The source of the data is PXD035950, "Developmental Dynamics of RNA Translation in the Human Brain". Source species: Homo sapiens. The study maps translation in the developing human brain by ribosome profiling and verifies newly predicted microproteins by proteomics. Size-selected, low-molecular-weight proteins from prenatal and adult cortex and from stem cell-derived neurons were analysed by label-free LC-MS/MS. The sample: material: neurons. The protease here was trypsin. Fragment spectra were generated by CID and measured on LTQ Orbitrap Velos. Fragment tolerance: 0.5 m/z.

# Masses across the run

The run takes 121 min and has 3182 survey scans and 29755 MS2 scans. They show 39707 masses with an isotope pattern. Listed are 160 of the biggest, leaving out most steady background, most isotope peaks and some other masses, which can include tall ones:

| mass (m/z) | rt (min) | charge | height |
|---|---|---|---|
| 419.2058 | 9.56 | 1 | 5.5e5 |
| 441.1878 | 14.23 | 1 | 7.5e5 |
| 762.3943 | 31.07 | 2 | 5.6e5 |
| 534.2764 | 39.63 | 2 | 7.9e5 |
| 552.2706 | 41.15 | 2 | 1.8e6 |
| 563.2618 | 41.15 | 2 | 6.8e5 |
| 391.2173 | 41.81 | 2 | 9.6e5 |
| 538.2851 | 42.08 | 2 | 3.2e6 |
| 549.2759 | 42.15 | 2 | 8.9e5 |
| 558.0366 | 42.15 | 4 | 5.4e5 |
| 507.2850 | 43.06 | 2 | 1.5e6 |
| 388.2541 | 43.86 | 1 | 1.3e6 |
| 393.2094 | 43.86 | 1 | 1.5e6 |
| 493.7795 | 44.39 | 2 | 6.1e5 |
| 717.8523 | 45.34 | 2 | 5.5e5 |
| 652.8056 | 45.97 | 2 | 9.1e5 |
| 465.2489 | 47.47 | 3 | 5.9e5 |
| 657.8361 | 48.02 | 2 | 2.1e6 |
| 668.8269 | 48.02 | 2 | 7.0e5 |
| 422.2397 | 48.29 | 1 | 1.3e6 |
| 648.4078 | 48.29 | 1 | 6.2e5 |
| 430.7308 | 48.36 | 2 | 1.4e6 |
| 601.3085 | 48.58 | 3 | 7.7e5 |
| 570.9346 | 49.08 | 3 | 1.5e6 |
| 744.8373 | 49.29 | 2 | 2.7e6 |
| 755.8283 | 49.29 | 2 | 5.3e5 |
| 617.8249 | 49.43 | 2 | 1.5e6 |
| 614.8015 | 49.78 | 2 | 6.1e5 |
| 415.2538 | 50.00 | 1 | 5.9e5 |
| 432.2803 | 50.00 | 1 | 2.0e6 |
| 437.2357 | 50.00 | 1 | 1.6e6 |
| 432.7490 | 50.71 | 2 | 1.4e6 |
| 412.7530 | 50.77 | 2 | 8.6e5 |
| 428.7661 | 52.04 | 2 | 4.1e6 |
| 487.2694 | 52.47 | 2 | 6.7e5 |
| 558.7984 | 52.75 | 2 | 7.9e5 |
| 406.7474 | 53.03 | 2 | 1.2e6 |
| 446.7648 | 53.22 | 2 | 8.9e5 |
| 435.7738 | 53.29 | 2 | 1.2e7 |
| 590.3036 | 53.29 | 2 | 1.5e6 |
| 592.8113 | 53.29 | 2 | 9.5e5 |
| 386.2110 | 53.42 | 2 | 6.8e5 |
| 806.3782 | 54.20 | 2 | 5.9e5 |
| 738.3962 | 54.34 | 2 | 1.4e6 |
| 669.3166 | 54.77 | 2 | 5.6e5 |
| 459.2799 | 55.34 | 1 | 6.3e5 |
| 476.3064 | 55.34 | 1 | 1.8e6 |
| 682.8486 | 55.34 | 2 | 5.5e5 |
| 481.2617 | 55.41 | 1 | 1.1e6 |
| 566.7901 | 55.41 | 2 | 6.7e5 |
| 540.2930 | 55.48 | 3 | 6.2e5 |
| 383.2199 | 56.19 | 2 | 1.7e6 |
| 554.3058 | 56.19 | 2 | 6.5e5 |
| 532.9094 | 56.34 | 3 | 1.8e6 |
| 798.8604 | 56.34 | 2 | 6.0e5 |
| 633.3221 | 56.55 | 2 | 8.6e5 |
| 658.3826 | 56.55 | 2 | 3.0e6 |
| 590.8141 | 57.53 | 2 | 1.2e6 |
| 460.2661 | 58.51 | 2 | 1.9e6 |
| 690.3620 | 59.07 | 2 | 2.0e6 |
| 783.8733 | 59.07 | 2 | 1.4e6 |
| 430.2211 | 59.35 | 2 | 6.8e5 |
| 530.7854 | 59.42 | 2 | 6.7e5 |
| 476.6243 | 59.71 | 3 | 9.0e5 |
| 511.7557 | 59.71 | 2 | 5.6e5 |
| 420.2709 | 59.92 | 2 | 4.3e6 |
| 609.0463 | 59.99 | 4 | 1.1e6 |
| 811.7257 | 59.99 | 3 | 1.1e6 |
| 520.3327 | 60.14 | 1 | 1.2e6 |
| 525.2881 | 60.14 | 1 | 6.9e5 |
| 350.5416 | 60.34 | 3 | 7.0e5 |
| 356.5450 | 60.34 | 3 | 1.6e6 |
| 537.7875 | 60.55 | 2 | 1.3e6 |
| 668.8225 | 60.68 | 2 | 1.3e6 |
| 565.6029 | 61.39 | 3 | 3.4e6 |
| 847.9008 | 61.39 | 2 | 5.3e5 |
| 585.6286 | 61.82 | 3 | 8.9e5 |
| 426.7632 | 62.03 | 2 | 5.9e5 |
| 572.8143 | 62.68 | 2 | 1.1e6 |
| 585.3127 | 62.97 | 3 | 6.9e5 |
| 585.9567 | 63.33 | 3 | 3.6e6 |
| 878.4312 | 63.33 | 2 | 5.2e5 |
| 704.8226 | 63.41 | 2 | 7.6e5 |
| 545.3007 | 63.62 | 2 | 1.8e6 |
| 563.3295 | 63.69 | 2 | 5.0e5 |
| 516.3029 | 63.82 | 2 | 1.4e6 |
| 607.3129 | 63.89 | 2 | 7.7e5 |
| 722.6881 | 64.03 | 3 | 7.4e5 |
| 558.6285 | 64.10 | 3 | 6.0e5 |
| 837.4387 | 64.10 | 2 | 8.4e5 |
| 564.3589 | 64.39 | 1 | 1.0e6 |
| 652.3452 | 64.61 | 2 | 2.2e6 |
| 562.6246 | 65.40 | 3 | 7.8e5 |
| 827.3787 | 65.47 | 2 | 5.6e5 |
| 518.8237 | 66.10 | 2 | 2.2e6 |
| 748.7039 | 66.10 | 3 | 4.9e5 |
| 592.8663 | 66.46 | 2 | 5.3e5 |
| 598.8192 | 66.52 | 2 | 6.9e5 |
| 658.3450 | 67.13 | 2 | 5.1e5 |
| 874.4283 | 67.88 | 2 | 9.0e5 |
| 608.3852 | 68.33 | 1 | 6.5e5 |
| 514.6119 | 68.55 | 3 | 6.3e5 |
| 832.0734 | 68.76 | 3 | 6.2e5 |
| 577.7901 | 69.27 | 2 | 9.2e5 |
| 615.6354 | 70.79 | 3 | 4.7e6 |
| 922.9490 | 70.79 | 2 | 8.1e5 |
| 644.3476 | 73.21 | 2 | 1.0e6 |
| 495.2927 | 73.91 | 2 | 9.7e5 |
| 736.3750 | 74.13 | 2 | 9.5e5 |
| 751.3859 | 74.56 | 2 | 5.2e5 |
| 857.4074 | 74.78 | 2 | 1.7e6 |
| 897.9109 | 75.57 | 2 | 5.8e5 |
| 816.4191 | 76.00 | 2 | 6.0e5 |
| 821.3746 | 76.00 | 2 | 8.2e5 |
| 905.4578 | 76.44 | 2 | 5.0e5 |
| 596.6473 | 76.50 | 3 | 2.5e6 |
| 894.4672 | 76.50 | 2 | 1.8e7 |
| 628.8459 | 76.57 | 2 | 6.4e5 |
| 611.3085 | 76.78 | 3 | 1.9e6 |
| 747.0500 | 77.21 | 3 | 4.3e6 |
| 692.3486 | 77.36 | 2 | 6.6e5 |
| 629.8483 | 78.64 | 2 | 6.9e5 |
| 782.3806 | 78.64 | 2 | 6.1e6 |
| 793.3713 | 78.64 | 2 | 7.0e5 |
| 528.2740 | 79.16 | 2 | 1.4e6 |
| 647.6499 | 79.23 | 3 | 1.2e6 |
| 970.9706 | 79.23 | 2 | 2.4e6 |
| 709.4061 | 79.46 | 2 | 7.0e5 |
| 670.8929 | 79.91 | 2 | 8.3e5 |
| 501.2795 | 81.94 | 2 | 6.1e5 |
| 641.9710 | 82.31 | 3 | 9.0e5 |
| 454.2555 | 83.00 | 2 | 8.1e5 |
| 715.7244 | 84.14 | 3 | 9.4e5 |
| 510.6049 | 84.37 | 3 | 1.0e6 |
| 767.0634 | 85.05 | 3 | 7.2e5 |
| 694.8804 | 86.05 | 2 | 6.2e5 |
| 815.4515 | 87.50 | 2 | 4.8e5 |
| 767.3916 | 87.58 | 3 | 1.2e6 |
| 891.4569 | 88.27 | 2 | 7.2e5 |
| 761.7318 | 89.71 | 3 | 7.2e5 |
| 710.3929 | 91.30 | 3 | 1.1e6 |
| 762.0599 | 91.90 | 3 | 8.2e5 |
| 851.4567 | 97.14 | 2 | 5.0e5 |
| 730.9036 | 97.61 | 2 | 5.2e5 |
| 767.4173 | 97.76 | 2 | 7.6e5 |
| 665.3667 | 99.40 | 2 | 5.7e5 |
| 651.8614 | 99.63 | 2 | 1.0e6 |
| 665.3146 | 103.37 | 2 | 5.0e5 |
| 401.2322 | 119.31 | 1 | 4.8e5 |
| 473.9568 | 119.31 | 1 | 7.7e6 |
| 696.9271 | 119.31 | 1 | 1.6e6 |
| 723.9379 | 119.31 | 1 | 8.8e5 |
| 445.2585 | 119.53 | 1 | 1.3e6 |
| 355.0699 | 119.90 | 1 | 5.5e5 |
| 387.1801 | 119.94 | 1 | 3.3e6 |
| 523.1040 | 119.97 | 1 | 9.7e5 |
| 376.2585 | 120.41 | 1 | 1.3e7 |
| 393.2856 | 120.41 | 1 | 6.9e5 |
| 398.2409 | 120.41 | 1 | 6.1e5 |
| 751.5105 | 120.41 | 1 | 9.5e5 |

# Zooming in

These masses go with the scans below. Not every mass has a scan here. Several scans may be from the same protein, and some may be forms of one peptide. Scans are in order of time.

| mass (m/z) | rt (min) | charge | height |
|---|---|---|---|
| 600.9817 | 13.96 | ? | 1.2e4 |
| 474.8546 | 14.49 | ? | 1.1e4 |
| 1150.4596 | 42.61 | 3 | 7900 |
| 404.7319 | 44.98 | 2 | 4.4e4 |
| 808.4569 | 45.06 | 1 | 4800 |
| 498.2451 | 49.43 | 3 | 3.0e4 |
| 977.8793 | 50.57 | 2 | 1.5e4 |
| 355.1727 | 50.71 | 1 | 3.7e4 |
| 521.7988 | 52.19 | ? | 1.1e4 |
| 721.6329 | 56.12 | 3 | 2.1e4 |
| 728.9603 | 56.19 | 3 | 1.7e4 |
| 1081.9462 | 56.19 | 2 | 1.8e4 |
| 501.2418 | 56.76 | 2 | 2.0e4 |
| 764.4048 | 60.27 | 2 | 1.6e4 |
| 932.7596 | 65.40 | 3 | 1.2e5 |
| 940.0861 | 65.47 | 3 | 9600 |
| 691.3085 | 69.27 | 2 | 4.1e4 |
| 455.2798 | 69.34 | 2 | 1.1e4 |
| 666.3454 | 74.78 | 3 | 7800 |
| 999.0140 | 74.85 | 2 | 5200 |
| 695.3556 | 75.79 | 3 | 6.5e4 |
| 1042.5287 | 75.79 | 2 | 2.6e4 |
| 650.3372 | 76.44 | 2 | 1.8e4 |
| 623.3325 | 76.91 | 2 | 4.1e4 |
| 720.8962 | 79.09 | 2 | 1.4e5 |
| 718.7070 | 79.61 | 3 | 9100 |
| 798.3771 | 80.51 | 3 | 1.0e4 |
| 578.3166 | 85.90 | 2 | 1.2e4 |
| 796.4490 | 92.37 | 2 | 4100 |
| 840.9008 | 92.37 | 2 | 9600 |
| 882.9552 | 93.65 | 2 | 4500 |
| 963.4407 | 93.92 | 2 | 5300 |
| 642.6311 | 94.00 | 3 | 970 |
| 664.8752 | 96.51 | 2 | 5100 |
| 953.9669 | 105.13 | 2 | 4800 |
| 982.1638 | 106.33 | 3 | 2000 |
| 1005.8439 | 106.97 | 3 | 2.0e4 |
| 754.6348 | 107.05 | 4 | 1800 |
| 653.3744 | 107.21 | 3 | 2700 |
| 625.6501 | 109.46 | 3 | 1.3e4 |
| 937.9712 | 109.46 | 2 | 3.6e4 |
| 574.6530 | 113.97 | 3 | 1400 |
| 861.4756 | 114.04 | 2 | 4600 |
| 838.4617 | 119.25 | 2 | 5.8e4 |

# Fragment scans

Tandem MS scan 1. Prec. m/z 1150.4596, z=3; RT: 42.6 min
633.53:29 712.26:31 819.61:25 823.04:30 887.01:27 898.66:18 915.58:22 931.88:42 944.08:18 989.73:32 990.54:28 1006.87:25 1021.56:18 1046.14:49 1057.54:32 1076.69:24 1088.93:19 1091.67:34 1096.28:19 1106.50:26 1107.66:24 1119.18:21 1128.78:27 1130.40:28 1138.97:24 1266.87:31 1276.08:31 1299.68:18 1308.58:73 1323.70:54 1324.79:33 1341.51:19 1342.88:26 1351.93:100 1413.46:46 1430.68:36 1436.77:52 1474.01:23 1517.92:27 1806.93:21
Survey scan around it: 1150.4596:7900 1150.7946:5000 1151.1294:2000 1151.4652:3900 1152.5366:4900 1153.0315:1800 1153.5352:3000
Leading candidate: EGGGDSSASSPTEEEQEQGEIGAC(+71.04)SDEGTAQEGK with a sodium ion in place of a proton (+21.982 Da) (unlocalised), 40%
From: MARCKS-related protein (MARCKSL1, P49006), if the peptide is right
Peak identities: 1351.93: y25²⁺ | 1323.70: y13 | 1436.77: y14 | 931.88: b19²⁺ | 1430.68: y27²⁺ | 1324.79: y13 iso1 | 1266.87: y12 | 823.04: y16²⁺ | 633.53: y6 | 887.01: y17²⁺ | 1517.92: y29²⁺ | 1342.88: y25-H2O²⁺ | 819.61: y8 | 1474.01: y28²⁺ | 1119.18: b23-H2O²⁺ | 1021.56: y10

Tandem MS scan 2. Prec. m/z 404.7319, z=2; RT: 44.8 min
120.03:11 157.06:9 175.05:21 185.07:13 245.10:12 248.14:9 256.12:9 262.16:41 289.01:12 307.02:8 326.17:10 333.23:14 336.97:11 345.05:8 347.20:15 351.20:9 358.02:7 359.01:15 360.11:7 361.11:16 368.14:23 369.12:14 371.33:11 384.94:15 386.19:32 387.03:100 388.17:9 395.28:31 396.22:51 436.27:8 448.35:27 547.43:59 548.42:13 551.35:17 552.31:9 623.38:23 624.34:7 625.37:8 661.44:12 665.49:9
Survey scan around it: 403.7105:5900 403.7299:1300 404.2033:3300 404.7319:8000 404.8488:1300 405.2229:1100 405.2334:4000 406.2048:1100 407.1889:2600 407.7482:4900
Leading candidate: FNVTVTK, 99%
From: Profilin-1 (PFN1, P07737)
Peak identities: 547.43: y5 | 396.22: parent-H2O²⁺ | 262.16: b2 | 448.35: y4 | 361.11: b3 | 347.20: y3 | 333.23: a3 | 548.42: y5 iso1 | 245.10: b2-NH3 | 661.44: y6 | 248.14: y2

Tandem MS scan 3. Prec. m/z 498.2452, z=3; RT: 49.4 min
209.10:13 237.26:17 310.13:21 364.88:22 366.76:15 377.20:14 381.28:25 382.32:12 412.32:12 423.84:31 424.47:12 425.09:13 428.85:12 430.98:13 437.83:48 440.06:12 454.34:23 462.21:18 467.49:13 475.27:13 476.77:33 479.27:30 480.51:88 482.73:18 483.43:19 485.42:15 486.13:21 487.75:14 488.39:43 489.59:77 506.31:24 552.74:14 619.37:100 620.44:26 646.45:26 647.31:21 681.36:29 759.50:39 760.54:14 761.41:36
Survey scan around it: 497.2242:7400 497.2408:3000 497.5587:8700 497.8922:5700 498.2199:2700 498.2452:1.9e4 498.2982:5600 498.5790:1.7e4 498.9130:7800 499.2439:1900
Leading candidate: MKGEAEDILETEK, 99%
From: Plasminogen receptor (KT) (PLGRKT, Q9HBL7)
Peak identities: 619.37: y5 | 437.83: b8²⁺ | 761.41: b7 | 681.36: y12²⁺ | 646.45: b6 | 620.44: y5 iso1 | 381.28: b7²⁺ | 506.31: y4 | 485.42: b9-H2O²⁺ | 366.76: y6²⁺ | 377.20: y3 | 424.47: y7²⁺

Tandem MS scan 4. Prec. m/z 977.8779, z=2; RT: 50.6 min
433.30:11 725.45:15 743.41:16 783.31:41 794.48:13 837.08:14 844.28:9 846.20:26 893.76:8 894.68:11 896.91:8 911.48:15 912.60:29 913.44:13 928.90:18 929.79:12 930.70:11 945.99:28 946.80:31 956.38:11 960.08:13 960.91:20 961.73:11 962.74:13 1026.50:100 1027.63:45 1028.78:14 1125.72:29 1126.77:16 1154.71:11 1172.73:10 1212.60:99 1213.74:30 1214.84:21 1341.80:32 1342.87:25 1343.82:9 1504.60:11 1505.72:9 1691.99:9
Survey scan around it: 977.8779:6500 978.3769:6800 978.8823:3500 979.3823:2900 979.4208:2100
Leading candidate: TYADYESVNEC(+71.04)MEGVC(+71.04), 90%
From: Enhancer of rudimentary homolog (ERH, P84090)
Peak identities: 1026.50: y8 | 1212.60: y10 | 1027.63: y8 iso1 | 783.31: y6 | 1341.80: y11 | 1213.74: y10 iso1 | 912.60: y7 | 1125.72: y9 | 1342.87: y11 iso1 | 743.41: b6 | 1126.77: y9 iso1 | 725.45: b6-H2O | 911.48: b8-H2O | 913.44: y7 iso1 | 433.30: b4-H2O | 1154.71: b10-H2O | 1504.60: y12 | 1172.73: b10 | 1505.72: y12 iso1

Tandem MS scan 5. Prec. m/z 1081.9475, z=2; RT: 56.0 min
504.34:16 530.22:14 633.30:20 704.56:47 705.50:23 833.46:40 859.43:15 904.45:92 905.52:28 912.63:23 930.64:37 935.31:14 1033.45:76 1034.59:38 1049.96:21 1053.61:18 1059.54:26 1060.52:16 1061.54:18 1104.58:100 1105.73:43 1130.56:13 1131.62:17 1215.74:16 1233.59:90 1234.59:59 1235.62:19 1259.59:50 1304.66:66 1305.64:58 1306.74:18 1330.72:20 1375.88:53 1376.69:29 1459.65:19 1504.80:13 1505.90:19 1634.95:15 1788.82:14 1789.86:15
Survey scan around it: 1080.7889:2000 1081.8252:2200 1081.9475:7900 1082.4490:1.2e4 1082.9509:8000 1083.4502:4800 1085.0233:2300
Leading candidate: VGEEDEEAAEAEAEAEEAER, 99%
From: Neurosecretory protein VGF (VGF, O15240)
Peak identities: 1104.58: y10 | 904.45: y8 | 1233.59: y11 | 1033.45: y9 | 1304.66: y12 | 1234.59: y11 iso1 | 1305.64: y12 iso1 | 1375.88: y13 | 1259.59: b12 | 704.56: y6 | 1105.73: y10 iso1 | 833.46: y7 | 1034.59: y9 iso1 | 930.64: b9 or y17-H2O²⁺ | 1376.69: y13 iso1 | 905.52: y8 iso1 | 1059.54: b10 | 705.50: y6 iso1 | 633.30: y5 | 1330.72: b13 | 1459.65: b14 | 504.34: y4 | 1060.52: b10 iso1 | 859.43: b8 | 1789.86: b17 iso1 | 530.22: b5 | 1788.82: b17 | 1130.56: b11 | 1504.80: y14

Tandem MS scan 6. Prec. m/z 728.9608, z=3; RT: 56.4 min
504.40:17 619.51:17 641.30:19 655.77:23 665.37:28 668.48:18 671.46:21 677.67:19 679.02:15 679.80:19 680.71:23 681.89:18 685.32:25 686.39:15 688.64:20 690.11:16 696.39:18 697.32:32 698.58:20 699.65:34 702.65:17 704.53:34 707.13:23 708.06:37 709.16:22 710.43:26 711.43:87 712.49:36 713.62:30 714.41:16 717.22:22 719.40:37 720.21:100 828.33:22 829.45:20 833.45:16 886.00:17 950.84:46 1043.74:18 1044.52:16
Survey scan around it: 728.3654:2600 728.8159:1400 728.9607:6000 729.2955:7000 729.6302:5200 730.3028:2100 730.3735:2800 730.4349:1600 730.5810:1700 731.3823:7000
Leading candidate: VGEEDEEAAEAEAEAEEAER plus a sodium ion in place of a proton (+21.982 Da), site not determined, 40%
From: Neurosecretory protein VGF (VGF, O15240), if the peptide is right
Peak identities: 950.84: y17²⁺ | 704.53: y6 | 699.65: y13²⁺ | 828.33: y15²⁺ | 641.30: b12²⁺ or b6-H2O | 1043.74: y19²⁺ | 886.00: y16²⁺ | 504.40: y4 | 833.45: y7

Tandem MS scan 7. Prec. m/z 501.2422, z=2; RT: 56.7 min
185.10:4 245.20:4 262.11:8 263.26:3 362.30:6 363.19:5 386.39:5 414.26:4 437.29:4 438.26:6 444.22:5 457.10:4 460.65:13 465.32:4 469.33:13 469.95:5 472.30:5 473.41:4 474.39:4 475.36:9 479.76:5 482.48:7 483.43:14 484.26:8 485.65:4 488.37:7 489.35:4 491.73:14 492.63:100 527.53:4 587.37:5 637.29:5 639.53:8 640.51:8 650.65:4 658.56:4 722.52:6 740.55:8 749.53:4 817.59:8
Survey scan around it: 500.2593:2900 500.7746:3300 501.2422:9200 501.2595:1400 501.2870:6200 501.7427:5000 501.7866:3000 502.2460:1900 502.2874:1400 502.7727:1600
Leading candidate: M(+15.99)NTFPTFK, 55%
From: ATP synthase peripheral stalk subunit F6, mitochondrial (ATP5PF, P18859), if the peptide is right
Peak identities: 492.63: parent-H2O²⁺ | 475.36: y4-NH3 | 262.11: b2 | 740.55: y6 | 639.53: y5 | 722.52: y6-H2O | 245.20: b2-NH3

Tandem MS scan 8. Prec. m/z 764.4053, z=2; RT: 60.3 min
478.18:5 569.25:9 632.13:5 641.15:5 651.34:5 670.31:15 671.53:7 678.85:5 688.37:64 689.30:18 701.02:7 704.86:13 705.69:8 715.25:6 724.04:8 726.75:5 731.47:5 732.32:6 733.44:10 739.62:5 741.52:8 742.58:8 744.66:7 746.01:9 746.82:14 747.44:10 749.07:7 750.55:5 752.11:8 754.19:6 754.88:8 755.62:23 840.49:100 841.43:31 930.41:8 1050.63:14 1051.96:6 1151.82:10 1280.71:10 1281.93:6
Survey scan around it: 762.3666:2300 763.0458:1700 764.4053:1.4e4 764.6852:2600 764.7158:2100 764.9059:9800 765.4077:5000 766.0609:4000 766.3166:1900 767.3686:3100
Leading candidate: VALRGEDVPLTEQT, 99%
From: Coatomer subunit zeta-1 (COPZ1, P61923)
Peak identities: 840.49: b8 | 688.37: y6 | 841.43: b8 iso1 | 755.62: parent-H2O²⁺ | 689.30: y6 iso1 | 670.31: y6-H2O or y12-H2O²⁺ | 1050.63: b10 | 704.86: b13²⁺ | 1151.82: b11 | 1280.71: b12 | 741.52: b7 | 478.18: y4

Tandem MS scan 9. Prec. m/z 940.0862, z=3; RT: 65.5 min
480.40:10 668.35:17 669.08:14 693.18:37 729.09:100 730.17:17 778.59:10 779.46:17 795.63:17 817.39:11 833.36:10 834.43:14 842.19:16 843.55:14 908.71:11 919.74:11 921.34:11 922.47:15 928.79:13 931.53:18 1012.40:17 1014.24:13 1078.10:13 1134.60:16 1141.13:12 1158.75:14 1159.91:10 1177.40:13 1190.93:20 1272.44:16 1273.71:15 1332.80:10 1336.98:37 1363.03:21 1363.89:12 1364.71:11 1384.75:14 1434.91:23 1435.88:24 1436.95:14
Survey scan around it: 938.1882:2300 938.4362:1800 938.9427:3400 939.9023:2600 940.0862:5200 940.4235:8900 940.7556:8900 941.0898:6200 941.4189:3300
Leading candidate: RPPEPTTPWQEDPEPEDENLYEK, carrying a sodium ion in place of a proton (+21.982 Da) at an undetermined site, 40%
From: NADH dehydrogenase [ubiquinone] 1 beta subcomplex subunit 11, mitochondrial (NDUFB11, Q9NX14), if the peptide is right
Peak identities: 693.18: y11²⁺ | 1336.98: b22²⁺ | 1435.88: b12 iso1 | 1434.91: b12 | 1190.93: b20²⁺ or b10 | 779.46: b7 | 795.63: y6 | 842.19: b14²⁺ | 1272.44: b21²⁺ | 1384.75: y11 | 778.59: y6-NH3 | 480.40: b4

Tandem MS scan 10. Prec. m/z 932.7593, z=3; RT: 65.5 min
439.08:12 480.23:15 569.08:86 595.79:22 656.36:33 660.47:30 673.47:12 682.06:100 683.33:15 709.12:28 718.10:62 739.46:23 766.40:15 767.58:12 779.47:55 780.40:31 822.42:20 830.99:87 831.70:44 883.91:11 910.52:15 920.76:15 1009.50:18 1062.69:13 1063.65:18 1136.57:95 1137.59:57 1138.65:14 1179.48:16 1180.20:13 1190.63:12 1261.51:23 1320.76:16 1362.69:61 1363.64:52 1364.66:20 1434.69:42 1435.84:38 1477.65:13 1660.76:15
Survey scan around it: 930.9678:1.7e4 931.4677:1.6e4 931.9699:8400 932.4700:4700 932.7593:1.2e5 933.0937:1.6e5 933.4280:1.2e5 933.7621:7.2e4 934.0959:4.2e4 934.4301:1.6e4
Leading candidate: RPPEPTTPWQEDPEPEDENLYEK, 99%
From: NADH dehydrogenase [ubiquinone] 1 beta subcomplex subunit 11, mitochondrial (NDUFB11, Q9NX14)
Peak identities: 682.06: y11²⁺ | 1136.57: y9 | 830.99: b14²⁺ | 569.08: y9²⁺ | 718.10: b12²⁺ | 1362.69: y11 | 1137.59: y9 iso1 | 779.47: b7 | 1363.64: y11 iso1 | 1434.69: b12 | 1435.84: b12 iso1 | 780.40: b7 iso1 | 660.47: b11²⁺ | 709.12: b12-H2O²⁺ | 739.46: y12²⁺ | 1261.51: b21²⁺ | 595.79: b10²⁺ | 1009.50: y16²⁺ | 1320.76: y22²⁺ | 1179.48: b20²⁺ | 766.40: b13²⁺ | 1660.76: b14 | 910.52: y7 | 480.23: b4 | 1477.65: y12 | 1062.69: b9 | 439.08: y3 or b8²⁺ | 1190.63: b10

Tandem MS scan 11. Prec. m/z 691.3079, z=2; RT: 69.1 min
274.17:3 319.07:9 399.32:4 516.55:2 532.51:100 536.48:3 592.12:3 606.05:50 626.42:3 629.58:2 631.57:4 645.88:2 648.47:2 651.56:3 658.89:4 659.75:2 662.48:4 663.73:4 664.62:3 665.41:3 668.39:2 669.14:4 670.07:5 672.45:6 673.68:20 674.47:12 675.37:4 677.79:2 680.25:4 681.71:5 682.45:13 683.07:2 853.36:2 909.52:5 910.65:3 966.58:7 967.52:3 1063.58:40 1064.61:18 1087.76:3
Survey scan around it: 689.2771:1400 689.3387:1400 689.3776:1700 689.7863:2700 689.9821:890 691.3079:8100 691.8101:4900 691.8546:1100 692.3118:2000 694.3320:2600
Leading candidate: GNFPGPFEEEMK, 99%
From: Acid ceramidase (ASAH1, Q13510)
Peak identities: 532.51: y9²⁺ | 606.05: y10²⁺ | 1063.58: y9 | 1064.61: y9 iso1 | 682.45: parent-H2O²⁺ | 319.07: b3 | 966.58: y8 | 909.52: y7 | 399.32: b4-NH3 | 536.48: y4 | 910.65: y7 iso1 | 967.52: y8 iso1 | 665.41: y5 | 648.47: y5-NH3

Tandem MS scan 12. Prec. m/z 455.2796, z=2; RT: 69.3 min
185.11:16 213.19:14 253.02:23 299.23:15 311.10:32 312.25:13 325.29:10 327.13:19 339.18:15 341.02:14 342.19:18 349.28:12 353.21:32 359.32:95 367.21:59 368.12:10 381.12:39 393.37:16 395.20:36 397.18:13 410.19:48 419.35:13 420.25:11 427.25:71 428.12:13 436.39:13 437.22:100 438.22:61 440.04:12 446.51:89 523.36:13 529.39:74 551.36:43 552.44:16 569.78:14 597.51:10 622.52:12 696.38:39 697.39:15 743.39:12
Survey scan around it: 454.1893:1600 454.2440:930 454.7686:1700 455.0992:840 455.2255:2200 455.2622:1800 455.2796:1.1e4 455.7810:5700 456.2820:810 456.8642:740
Leading candidate: KLPPDALR, 65%
From: Capping protein, Arp2/3 and myosin-I linker protein 2 (CARMIL2, Q6F5E8), if the peptide is right
Peak identities: 359.32: y3 | 446.51: parent-H2O²⁺ | 551.36: b5 | 311.10: a3 | 342.19: y3-NH3 | 552.44: b5 iso1 | 339.18: b3 | 436.39: b4 | 419.35: b4-NH3 | 622.52: b6

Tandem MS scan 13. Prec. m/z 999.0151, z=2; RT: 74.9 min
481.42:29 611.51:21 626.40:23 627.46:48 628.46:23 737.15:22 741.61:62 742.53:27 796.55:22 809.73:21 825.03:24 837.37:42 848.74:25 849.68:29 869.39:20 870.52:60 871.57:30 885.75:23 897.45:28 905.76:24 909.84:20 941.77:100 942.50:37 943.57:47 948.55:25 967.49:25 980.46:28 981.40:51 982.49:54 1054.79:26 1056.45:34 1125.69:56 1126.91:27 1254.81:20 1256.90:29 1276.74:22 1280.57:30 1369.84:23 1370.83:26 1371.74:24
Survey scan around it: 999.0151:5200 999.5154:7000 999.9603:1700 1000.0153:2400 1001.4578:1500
Leading candidate: GEVTEINEALAENPGLVNK, 90%
From: Glycine cleavage system H protein, mitochondrial (GCSH, P23434)
Peak identities: 941.77: y9 | 741.61: y7 | 870.52: y8 | 1125.69: y11 | 627.46: y6 | 943.57: b9 | 1056.45: b10 | 871.57: y8 iso1 | 1256.90: b12 | 742.53: y7 iso1 | 1370.83: b13 | 1054.79: y10 | 1371.74: b13 iso1 | 628.46: y6 iso1 | 611.51: b6-H2O | 1254.81: y12

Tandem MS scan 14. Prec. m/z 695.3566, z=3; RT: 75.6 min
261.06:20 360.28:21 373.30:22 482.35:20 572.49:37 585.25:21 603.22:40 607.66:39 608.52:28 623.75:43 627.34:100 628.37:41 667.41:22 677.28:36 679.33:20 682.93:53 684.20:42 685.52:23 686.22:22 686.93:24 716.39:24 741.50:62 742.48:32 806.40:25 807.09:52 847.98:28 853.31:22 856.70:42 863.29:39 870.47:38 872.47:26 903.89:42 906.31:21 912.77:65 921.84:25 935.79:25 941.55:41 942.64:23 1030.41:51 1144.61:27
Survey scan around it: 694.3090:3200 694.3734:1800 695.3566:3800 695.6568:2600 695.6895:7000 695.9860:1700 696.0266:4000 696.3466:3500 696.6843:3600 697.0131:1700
Against scan 13, this peptide measures about 87.03 Da heavier. The peaks in common include scan 13's y6, y8 and y9. Moved by the same mass: scan 13's b9 to 1030.41 (b10 here).
Leading candidate: SGEVTEINEALAENPGLVNK, 99%
From: Glycine cleavage system H protein, mitochondrial (GCSH, P23434)
Peak identities: 627.34: y6 | 912.77: b18²⁺ | 741.50: y7 or y14²⁺ | 1030.41: b10 | 856.70: y16²⁺ | 941.55: y9 | 628.37: y6 iso1 | 603.22: b6 | 607.66: b12²⁺ | 863.29: b17²⁺ | 870.47: y8 | 572.49: b11²⁺ | 806.40: b16²⁺ or y15²⁺ | 716.39: b7 | 942.64: y9 iso1 | 373.30: b4 | 906.31: y17²⁺ | 360.28: y3 | 585.25: b6-H2O | 261.06: y2

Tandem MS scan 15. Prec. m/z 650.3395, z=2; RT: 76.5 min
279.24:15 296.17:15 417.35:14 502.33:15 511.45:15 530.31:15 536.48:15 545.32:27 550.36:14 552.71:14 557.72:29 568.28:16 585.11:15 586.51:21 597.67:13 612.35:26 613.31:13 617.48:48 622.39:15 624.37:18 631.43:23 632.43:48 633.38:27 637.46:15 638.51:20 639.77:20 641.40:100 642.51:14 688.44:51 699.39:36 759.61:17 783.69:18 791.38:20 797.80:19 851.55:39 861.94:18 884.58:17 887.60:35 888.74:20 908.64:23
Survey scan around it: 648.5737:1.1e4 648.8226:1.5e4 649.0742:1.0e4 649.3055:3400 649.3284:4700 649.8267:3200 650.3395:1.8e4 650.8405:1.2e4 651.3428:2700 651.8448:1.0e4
Leading candidate: YDLGYGTLLER, 90%
From: Plasminogen receptor (KT) (PLGRKT, Q9HBL7)
Peak identities: 641.40: parent-H2O²⁺ | 688.44: y6 | 851.55: y7 | 612.35: b5 | 908.64: y8 | 631.43: y5 | 530.31: y4 | 279.24: b2 | 511.45: y9²⁺ | 417.35: y3 | 613.31: b5 iso1

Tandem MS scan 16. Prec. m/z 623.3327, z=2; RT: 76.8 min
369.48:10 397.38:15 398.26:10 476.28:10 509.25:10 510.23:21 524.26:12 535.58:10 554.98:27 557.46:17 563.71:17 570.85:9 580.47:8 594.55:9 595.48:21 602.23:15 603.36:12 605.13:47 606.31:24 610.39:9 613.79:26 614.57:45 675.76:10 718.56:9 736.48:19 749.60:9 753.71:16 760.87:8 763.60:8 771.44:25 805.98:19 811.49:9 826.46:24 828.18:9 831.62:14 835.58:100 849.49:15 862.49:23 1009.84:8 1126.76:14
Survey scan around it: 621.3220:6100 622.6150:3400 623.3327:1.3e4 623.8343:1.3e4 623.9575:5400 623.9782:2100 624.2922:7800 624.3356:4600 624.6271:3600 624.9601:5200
Leading candidate: LIAVIGDEDTVT, 85%
From: V-type proton ATPase subunit F (ATP6V1F, Q16864)
Peak identities: 614.57: parent-H2O²⁺ | 510.23: b5 | 736.48: y7 | 849.49: y8 | 397.38: b4 | 1126.76: b11 | 369.48: a4 | 811.49: b8

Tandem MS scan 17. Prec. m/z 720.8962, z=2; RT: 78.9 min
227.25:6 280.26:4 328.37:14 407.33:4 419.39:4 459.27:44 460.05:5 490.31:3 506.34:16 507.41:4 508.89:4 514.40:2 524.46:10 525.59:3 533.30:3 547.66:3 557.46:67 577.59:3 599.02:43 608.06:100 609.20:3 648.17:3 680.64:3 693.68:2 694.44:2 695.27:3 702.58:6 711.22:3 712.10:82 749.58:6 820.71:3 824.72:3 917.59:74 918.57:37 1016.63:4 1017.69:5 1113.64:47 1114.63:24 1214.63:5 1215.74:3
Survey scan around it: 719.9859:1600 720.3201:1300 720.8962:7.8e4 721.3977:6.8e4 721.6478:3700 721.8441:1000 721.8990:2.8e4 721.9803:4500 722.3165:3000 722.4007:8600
Leading candidate: LLTPVPASENPFR, 99%
From: Guanine nucleotide-binding protein G(I)/G(S)/G(O) subunit gamma-2 (GNG2, P59768)
Peak identities: 608.06: y11²⁺ | 712.10: parent-H2O²⁺ | 917.59: y8 | 557.46: y10²⁺ | 1113.64: y10 | 459.27: y8²⁺ | 599.02: y11-H2O²⁺ | 918.57: y8 iso1 | 1114.63: y10 iso1 | 506.34: b5-H2O | 328.37: b3 | 524.46: b5 | 749.58: y6 | 227.25: b2 | 1214.63: y11 | 508.89: y9²⁺ | 419.39: y3 | 1016.63: y9 | 407.33: b4-H2O | 533.30: y4 | 1215.74: y11 iso1 | 525.59: b5 iso1

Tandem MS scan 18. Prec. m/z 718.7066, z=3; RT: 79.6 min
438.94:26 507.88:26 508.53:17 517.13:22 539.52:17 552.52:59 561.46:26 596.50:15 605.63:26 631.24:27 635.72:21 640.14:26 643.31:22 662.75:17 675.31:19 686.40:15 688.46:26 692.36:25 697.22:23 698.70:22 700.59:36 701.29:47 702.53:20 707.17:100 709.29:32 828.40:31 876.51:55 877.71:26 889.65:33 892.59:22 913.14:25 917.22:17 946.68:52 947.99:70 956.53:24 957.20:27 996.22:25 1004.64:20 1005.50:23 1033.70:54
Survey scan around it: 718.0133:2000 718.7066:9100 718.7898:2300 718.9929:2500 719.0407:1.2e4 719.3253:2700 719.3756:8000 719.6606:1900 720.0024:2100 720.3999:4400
Leading candidate: NAIHDILVSSASGNSN(+0.98)ELALK, 70% or NAIHDILVSSASGN(+0.98)SNELALK, 15%
Positional isomers that this scan does not fully resolve.
From: cAMP-dependent protein kinase inhibitor alpha (PKIA, P61925)
Peak identities under the best match: 947.99: b19²⁺ | 876.51: b8 | 1033.70: y10 | 946.68: y9 | 889.65: y8 | 688.46: y6 | 561.46: b11²⁺ | 640.14: y13²⁺ | 438.94: b8²⁺ | 877.71: b8 iso1 | 1004.64: b20²⁺ | 508.53: y10-H2O²⁺

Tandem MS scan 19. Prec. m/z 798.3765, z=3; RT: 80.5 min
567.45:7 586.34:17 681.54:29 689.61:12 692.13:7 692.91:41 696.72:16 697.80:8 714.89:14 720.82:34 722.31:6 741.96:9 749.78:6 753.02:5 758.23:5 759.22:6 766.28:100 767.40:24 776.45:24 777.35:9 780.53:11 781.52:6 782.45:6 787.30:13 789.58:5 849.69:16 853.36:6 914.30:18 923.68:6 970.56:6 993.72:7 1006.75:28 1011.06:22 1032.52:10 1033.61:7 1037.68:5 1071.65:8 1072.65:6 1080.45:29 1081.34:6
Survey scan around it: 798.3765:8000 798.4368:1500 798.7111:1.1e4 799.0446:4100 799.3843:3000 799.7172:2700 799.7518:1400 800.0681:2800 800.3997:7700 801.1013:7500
Leading candidate: no peptide assigned

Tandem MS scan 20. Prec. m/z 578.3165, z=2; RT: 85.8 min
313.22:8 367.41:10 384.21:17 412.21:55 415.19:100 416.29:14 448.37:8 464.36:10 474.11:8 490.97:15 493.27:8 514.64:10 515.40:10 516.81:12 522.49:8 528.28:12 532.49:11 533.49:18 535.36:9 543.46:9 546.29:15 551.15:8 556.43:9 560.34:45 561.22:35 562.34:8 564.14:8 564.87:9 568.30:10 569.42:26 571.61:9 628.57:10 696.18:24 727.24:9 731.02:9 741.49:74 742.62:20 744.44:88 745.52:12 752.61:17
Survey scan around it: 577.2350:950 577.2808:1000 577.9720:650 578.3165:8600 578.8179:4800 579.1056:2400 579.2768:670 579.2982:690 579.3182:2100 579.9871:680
Leading candidate: GIAAVTDIPLGE, 60%
From: Acid ceramidase (ASAH1, Q13510), if the peptide is right
Peak identities: 415.19: y4 | 744.44: y7 | 741.49: b8 | 412.21: b5 | 569.42: parent-H2O²⁺ | 742.62: b8 iso1 | 384.21: a5 | 416.29: y4 iso1 | 528.28: y5 | 745.52: y7 iso1 | 313.22: b4

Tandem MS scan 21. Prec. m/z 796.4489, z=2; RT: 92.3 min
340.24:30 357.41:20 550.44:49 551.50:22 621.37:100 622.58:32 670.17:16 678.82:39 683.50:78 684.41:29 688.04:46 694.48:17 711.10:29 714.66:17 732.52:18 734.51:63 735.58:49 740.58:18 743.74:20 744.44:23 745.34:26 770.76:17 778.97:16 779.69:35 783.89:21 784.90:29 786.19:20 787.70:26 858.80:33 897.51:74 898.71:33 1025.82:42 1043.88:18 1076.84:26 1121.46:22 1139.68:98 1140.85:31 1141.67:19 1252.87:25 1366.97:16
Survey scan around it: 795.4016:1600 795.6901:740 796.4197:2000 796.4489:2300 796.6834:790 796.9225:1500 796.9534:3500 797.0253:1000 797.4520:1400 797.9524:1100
Leading candidate: IILINQYIAEM(+15.99)VR, 99%
From: V-type proton ATPase subunit F (ATP6V1F, Q16864)
Peak identities: 621.37: y5 | 1139.68: y9 | 683.50: y11²⁺ | 897.51: y7 | 734.51: y6 | 550.44: y4 | 1025.82: y8 | 898.71: y7 iso1 | 858.80: b7 | 1140.85: y9 iso1 | 340.24: b3 | 787.70: parent-H2O²⁺ | 1252.87: y10 | 551.50: y4 iso1

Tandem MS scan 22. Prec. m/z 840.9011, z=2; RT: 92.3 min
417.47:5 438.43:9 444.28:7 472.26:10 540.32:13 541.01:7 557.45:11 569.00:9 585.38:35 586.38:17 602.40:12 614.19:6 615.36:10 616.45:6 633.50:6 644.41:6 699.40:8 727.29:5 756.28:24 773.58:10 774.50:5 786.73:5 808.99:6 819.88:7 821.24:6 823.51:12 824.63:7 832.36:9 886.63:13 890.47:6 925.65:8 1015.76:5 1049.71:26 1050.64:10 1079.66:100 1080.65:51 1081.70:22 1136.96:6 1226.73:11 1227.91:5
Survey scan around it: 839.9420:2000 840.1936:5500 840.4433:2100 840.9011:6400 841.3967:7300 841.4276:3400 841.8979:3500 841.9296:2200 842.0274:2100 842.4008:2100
Leading candidate: GLLGNFPGPFEEEM(+15.99)K, 60%
From: Acid ceramidase (ASAH1, Q13510), if the peptide is right
Peak identities: 1079.66: y9 | 1080.65: y9 iso1 | 585.38: b6-NH3 | 756.28: y13²⁺ or b8 | 586.38: b6-NH3 iso1 | 540.32: y9²⁺ | 602.40: b6 | 1226.73: y10 | 438.43: b5-NH3 | 699.40: b7 | 925.65: y7 | 614.19: y10²⁺ | 1227.91: y10 iso1

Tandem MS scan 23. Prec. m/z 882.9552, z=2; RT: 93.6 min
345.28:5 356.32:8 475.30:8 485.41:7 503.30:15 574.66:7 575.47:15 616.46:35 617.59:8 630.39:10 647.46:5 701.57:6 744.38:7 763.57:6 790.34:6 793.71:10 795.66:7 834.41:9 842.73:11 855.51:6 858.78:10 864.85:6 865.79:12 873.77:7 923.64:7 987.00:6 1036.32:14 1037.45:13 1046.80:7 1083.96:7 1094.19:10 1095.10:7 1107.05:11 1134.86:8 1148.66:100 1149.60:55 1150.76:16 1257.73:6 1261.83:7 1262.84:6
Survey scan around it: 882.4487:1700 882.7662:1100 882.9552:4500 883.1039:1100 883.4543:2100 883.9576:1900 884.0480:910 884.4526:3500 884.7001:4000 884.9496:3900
Leading candidate: PELYEKLTSSNEINK, 15% or LELFLPEEYPM(+15.99)AAPK selected as M+1, 15%
More than one peptide fits the precursor and some of the fragments.
From: SR-related and CTD-associated factor 8 (SCAF8, Q9UPN6), if the peptide is right
Peak identities under the best match: 1148.66: b10 | 1149.60: b10 iso1 | 503.30: y4 or b4 | 834.41: y14²⁺ | 356.32: y3-H2O | 475.30: a4 | 855.51: b7-H2O

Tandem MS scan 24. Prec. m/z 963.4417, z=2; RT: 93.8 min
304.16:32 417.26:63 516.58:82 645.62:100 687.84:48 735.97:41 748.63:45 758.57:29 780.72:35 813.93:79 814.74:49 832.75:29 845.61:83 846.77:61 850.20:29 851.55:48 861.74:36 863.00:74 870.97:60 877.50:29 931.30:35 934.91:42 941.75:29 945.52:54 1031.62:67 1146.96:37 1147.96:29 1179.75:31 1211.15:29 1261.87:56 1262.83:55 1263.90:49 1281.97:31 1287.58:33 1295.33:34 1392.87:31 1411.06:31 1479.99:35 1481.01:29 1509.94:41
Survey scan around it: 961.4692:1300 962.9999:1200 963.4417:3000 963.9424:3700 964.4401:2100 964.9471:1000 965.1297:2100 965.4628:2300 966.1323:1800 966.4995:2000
Leading candidate: GELFW(+31.99)DDGESLEVLER, 90%
From: Lysosomal alpha-glucosidase (GAA, P10253)
Peak identities: 645.62: y5 | 845.61: y7 | 516.58: y4 | 1031.62: y9 | 417.26: y3 | 1261.87: y11 | 1262.83: y11 iso1 | 1509.94: b13 | 1146.96: y10 | 780.72: b6 | 1479.99: y12 | 304.16: y2 | 1281.97: b11 | 1147.96: y10 iso1 | 758.57: y6 | 877.50: b7-H2O | 1481.01: y12 iso1

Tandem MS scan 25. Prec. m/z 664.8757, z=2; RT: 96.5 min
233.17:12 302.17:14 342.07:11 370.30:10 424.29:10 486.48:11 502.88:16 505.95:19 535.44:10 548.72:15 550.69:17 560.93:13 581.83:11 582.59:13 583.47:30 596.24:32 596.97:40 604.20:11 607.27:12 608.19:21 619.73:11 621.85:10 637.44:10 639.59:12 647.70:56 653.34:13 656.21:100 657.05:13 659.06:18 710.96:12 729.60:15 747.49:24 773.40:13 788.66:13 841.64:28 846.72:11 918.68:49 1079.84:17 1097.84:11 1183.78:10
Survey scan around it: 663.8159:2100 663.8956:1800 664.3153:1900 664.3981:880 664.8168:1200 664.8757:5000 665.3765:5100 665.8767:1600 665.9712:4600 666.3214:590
Leading candidate: IQQLVQDIASLT, 70%
From: Large ribosomal subunit protein bL12m (MRPL12, P52815), if the peptide is right
Peak identities: 656.21: parent-H2O²⁺ | 747.49: y7 | 302.17: y3-H2O | 582.59: b5 | 233.17: y2 | 846.72: y8 | 370.30: b3

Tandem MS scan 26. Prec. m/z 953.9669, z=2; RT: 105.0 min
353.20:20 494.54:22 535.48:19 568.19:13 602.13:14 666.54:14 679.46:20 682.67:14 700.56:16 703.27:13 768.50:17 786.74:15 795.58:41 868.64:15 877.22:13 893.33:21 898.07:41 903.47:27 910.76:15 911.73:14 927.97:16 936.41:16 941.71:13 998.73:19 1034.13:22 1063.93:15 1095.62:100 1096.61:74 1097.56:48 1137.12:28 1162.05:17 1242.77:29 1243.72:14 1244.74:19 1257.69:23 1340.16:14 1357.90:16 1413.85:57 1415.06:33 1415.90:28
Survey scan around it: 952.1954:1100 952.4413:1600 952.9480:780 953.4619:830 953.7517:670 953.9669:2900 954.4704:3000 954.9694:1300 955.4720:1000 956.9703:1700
Leading candidate: LPGLLGNFPGPFEEEM(+31.99)K, 35%
From: Acid ceramidase (ASAH1, Q13510), if the peptide is right
Peak identities: 1095.62: y9 | 1096.61: y9 iso1 | 1413.85: y12 | 795.58: b8-NH3 | 1242.77: y10 | 494.54: b5 | 998.73: y8 | 1063.93: b11 | 1243.72: y10 iso1 | 941.71: y7

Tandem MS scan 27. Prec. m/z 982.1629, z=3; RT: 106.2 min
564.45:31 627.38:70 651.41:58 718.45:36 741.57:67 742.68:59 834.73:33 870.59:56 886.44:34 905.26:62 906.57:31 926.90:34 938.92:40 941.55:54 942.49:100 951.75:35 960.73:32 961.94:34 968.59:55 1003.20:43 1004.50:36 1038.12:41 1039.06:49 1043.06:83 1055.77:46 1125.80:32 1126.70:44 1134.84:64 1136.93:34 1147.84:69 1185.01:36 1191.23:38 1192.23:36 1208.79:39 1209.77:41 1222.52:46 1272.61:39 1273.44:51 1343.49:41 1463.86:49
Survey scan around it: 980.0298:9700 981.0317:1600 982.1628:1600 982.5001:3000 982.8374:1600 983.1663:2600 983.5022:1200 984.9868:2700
Compared with scan 14, this peptide measures about 860.42 Da heavier. The peaks in common include scan 14's y6, y8 and y9. Shifted by that mass, divided by the ion's charge: scan 14's b6 to 1463.86 (b14 here), b12²⁺ to 1038.12 (b20²⁺ here).
Leading candidate: ASELYSPLSGEVTEINEALAENPGLVNK, 90%
From: Glycine cleavage system H protein, mitochondrial (GCSH, P23434)
Peak identities: 627.38: y6 | 1147.84: y22²⁺ | 741.57: y7 | 651.41: b6 | 870.59: y8 | 941.55: y9 | 1463.86: b14 | 1038.12: b20²⁺ | 1272.61: y24²⁺ | 1191.23: y23²⁺ | 1125.80: y11 | 564.45: b5

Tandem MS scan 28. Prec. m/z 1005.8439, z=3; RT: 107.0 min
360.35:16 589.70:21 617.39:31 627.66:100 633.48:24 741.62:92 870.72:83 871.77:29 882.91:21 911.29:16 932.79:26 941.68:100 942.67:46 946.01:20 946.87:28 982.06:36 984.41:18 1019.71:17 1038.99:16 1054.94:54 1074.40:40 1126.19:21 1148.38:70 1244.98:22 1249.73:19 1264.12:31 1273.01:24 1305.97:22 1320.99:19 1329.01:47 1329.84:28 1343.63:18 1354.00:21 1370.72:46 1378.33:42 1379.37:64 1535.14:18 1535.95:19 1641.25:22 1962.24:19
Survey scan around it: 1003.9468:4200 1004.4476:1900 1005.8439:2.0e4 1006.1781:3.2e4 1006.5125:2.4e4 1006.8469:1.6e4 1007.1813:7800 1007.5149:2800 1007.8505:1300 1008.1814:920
Compared with scan 27, this peptide measures about 71.04 Da heavier. The peaks in common include scan 27's y6, y7, y8, y9 and y24²⁺. Shifted by that mass: scan 27's b14 to 1535.14 (b15 here).
Leading candidate: AASELYSPLSGEVTEINEALAENPGLVNK, 90%
From: Glycine cleavage system H protein, mitochondrial (GCSH, P23434)
Peak identities: 627.66: y6 | 941.68: y9 | 741.62: y7 | 870.72: y8 | 1054.94: y10 | 1329.01: b26²⁺ | 942.67: y9 iso1 | 1378.33: b27²⁺ | 617.39: b6-H2O | 871.77: y8 iso1 | 932.79: b9 | 1273.01: y24²⁺ | 946.01: b18²⁺ | 1962.24: b19 | 1535.95: b15 iso1 | 1535.14: b15 | 1019.71: b10 | 360.35: y3

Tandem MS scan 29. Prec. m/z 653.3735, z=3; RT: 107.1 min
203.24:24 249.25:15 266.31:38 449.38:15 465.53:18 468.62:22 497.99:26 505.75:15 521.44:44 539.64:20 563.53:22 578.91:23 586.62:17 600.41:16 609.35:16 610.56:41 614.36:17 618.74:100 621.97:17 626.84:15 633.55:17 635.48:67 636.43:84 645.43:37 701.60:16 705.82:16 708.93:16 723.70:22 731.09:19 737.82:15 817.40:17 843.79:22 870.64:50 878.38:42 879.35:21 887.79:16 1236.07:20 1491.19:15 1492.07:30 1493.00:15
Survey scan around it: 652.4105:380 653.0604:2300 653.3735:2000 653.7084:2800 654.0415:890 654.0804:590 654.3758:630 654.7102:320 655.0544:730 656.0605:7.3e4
Leading candidate: ALAAVLLQALDRPASPPAPS, 65%
From: Neurosecretory protein VGF (VGF, O15240), if the peptide is right
Peak identities: 618.74: b12²⁺ | 497.99: y10²⁺ | 203.24: y2 | 723.70: y8 | 468.62: y5 | 1236.07: b12 | 539.64: b6 | 701.60: y14-H2O²⁺ | 887.79: y18²⁺ | 1491.19: b15

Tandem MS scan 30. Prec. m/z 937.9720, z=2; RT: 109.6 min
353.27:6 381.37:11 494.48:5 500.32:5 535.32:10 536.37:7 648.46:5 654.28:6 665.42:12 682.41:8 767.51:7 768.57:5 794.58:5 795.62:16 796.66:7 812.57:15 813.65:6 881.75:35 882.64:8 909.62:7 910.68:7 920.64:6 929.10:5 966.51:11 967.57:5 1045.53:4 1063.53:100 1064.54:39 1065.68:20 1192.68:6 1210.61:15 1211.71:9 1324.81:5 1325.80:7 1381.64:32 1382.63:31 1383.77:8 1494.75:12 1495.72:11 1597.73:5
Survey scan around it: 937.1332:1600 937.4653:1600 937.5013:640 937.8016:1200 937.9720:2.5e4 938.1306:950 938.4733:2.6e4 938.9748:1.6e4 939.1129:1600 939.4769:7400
Leading candidate: LPGLLGNFPGPFEEEMK, 99%
From: Acid ceramidase (ASAH1, Q13510)
Peak identities: 1063.53: y9 | 1064.54: y9 iso1 | 881.75: y16²⁺ | 1381.64: y12 | 1382.63: y12 iso1 | 795.62: b8-NH3 or y14-H2O²⁺ | 812.57: b8 or y6 | 1210.61: y10 | 665.42: y5 or b7 | 1494.75: y13 | 381.37: b4 | 966.51: y8 | 1495.72: y13 iso1 | 1211.71: y10 iso1 | 682.41: y12-H2O²⁺ | 353.27: a4 | 1597.73: b15 | 1324.81: y11 | 794.58: b8-H2O | 494.48: b5 | 648.46: b7-NH3 | 929.10: parent-H2O²⁺ | 967.57: y8 iso1

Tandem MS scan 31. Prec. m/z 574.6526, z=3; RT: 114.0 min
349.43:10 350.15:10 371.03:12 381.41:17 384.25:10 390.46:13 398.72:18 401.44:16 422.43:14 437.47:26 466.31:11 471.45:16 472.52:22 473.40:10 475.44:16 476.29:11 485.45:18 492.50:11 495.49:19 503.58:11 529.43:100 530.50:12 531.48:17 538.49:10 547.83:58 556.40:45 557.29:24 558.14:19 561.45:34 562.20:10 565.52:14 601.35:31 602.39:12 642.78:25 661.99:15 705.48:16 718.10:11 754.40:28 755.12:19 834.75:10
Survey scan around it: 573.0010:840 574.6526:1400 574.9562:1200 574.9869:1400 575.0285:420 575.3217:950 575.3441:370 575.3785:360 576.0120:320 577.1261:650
Leading candidate: DVGSELPPEGVLGALLR, 90%
From: ProSAAS (PCSK1N, Q9UHG2)
Peak identities: 529.43: y5 | 561.45: y11²⁺ | 601.35: b6 | 472.52: y4 | 401.44: y3 | 530.50: y5 iso1 | 602.39: b6 iso1 | 718.10: b15²⁺

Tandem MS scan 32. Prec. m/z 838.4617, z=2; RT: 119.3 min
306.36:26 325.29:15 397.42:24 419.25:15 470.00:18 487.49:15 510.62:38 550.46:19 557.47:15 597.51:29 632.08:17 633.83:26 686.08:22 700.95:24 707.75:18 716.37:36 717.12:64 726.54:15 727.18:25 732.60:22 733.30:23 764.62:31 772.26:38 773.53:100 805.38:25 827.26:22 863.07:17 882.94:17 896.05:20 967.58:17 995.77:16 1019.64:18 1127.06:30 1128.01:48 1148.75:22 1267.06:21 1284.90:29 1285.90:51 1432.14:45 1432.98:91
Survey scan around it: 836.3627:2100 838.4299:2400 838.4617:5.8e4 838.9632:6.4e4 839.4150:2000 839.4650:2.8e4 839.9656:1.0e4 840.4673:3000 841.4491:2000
Against scan 16, the neutral mass is about 430.26 Da heavier. The peaks in common include that scan's b4, b5 and b11.
Leading candidate: LIAVIGDEDTVTGFLL, 50%
From: V-type proton ATPase subunit F (ATP6V1F, Q16864), if the peptide is right
Peak identities: 1432.14: b14 | 510.62: b5 | 1127.06: b11 | 1284.90: b13 | 397.42: b4 | 732.60: y7-H2O | 1148.75: y11-H2O | 1267.06: b13-H2O | 550.46: y5

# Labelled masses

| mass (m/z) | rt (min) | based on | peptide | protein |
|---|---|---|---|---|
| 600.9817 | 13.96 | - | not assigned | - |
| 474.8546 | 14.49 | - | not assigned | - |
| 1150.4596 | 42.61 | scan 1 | EGGGDSSASSPTEEEQEQGEIGAC(+71.04)SDEGTAQEGK, carrying a sodium ion in place of a proton (+21.982 Da) at an undetermined site (only a guess) | MARCKSL1, if the peptide is right |
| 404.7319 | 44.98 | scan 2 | FNVTVTK | PFN1 |
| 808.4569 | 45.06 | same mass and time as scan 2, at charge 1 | FNVTVTK | PFN1 |
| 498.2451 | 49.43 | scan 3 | MKGEAEDILETEK | PLGRKT |
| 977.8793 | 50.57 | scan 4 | TYADYESVNEC(+71.04)MEGVC(+71.04) | ERH |
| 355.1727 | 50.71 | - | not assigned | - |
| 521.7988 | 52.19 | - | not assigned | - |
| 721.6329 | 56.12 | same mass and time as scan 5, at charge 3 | VGEEDEEAAEAEAEAEEAER | VGF |
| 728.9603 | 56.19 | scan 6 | VGEEDEEAAEAEAEAEEAER + a sodium ion in place of a proton (+21.982 Da) (site open) (only a guess) | VGF, if the peptide is right |
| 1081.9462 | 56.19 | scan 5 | VGEEDEEAAEAEAEAEEAER | VGF |
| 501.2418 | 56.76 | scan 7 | M(+15.99)NTFPTFK (uncertain) | ATP5PF, if the peptide is right |
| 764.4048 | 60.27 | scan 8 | VALRGEDVPLTEQT | COPZ1 |
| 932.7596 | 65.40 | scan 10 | RPPEPTTPWQEDPEPEDENLYEK | NDUFB11 |
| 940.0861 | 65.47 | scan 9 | RPPEPTTPWQEDPEPEDENLYEK with a sodium ion in place of a proton (+21.982 Da); the site is not settled (only a guess) | NDUFB11, if the peptide is right |
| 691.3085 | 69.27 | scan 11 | GNFPGPFEEEMK | ASAH1 |
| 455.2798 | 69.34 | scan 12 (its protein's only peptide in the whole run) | KLPPDALR (uncertain) | CARMIL2, if the peptide is right (rests on one peptide) |
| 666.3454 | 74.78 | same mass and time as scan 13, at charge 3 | GEVTEINEALAENPGLVNK | GCSH |
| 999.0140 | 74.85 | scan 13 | GEVTEINEALAENPGLVNK | GCSH |
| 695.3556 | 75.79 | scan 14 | SGEVTEINEALAENPGLVNK | GCSH |
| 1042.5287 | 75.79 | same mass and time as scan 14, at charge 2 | SGEVTEINEALAENPGLVNK | GCSH |
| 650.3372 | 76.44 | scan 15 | YDLGYGTLLER | PLGRKT |
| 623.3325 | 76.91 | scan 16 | LIAVIGDEDTVT | ATP6V1F |
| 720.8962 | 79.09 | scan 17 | LLTPVPASENPFR | GNG2 |
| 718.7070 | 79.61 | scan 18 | NAIHDILVSSASGNSN(+0.98)ELALK (site uncertain) | PKIA |
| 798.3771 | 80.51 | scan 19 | not assigned | - |
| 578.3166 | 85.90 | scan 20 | GIAAVTDIPLGE (uncertain) | ASAH1, if the peptide is right |
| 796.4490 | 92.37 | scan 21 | IILINQYIAEM(+15.99)VR | ATP6V1F |
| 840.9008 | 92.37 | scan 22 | GLLGNFPGPFEEEM(+15.99)K (uncertain) | ASAH1, if the peptide is right |
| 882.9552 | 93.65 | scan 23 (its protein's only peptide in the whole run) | PELYEKLTSSNEINK (only a guess) | SCAF8, if the peptide is right (rests on one peptide) |
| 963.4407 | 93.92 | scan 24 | GELFW(+31.99)DDGESLEVLER | GAA |
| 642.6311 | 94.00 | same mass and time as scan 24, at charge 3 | GELFW(+31.99)DDGESLEVLER | GAA |
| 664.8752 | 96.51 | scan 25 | IQQLVQDIASLT (uncertain) | MRPL12, if the peptide is right |
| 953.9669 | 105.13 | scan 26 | LPGLLGNFPGPFEEEM(+31.99)K (only a guess) | ASAH1, if the peptide is right |
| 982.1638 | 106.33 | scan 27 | ASELYSPLSGEVTEINEALAENPGLVNK | GCSH |
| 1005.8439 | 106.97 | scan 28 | AASELYSPLSGEVTEINEALAENPGLVNK | GCSH |
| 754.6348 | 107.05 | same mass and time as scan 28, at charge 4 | AASELYSPLSGEVTEINEALAENPGLVNK | GCSH |
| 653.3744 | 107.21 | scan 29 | ALAAVLLQALDRPASPPAPS (uncertain) | VGF, if the peptide is right |
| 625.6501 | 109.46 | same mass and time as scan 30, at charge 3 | LPGLLGNFPGPFEEEMK | ASAH1 |
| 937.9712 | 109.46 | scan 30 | LPGLLGNFPGPFEEEMK | ASAH1 |
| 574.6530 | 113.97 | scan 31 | DVGSELPPEGVLGALLR | PCSK1N |
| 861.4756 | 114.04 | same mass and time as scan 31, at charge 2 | DVGSELPPEGVLGALLR | PCSK1N |
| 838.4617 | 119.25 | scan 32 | LIAVIGDEDTVTGFLL (uncertain) | ATP6V1F, if the peptide is right |

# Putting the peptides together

- Scans 3 and 15: 2 peptides of Plasminogen receptor (KT) (PLGRKT, Q9HBL7). These scans cover residues 95-118 of its 147 residues.
- Scans 11 and 30: 2 peptides of Acid ceramidase (ASAH1, Q13510). These scans cover residues 101-117 of its 395 residues. Scans 20, 22 and 26 may belong here too.
- Scans 13, 14, 27 and 28: 4 peptides of Glycine cleavage system H protein, mitochondrial (GCSH, P23434). These scans cover residues 108-136 of its 173 residues.
- Scans 16 and 21: 2 peptides of V-type proton ATPase subunit F (ATP6V1F, Q16864). These scans cover residues 7-18 and 63-75 of its 119 residues. Scan 32 may belong here too.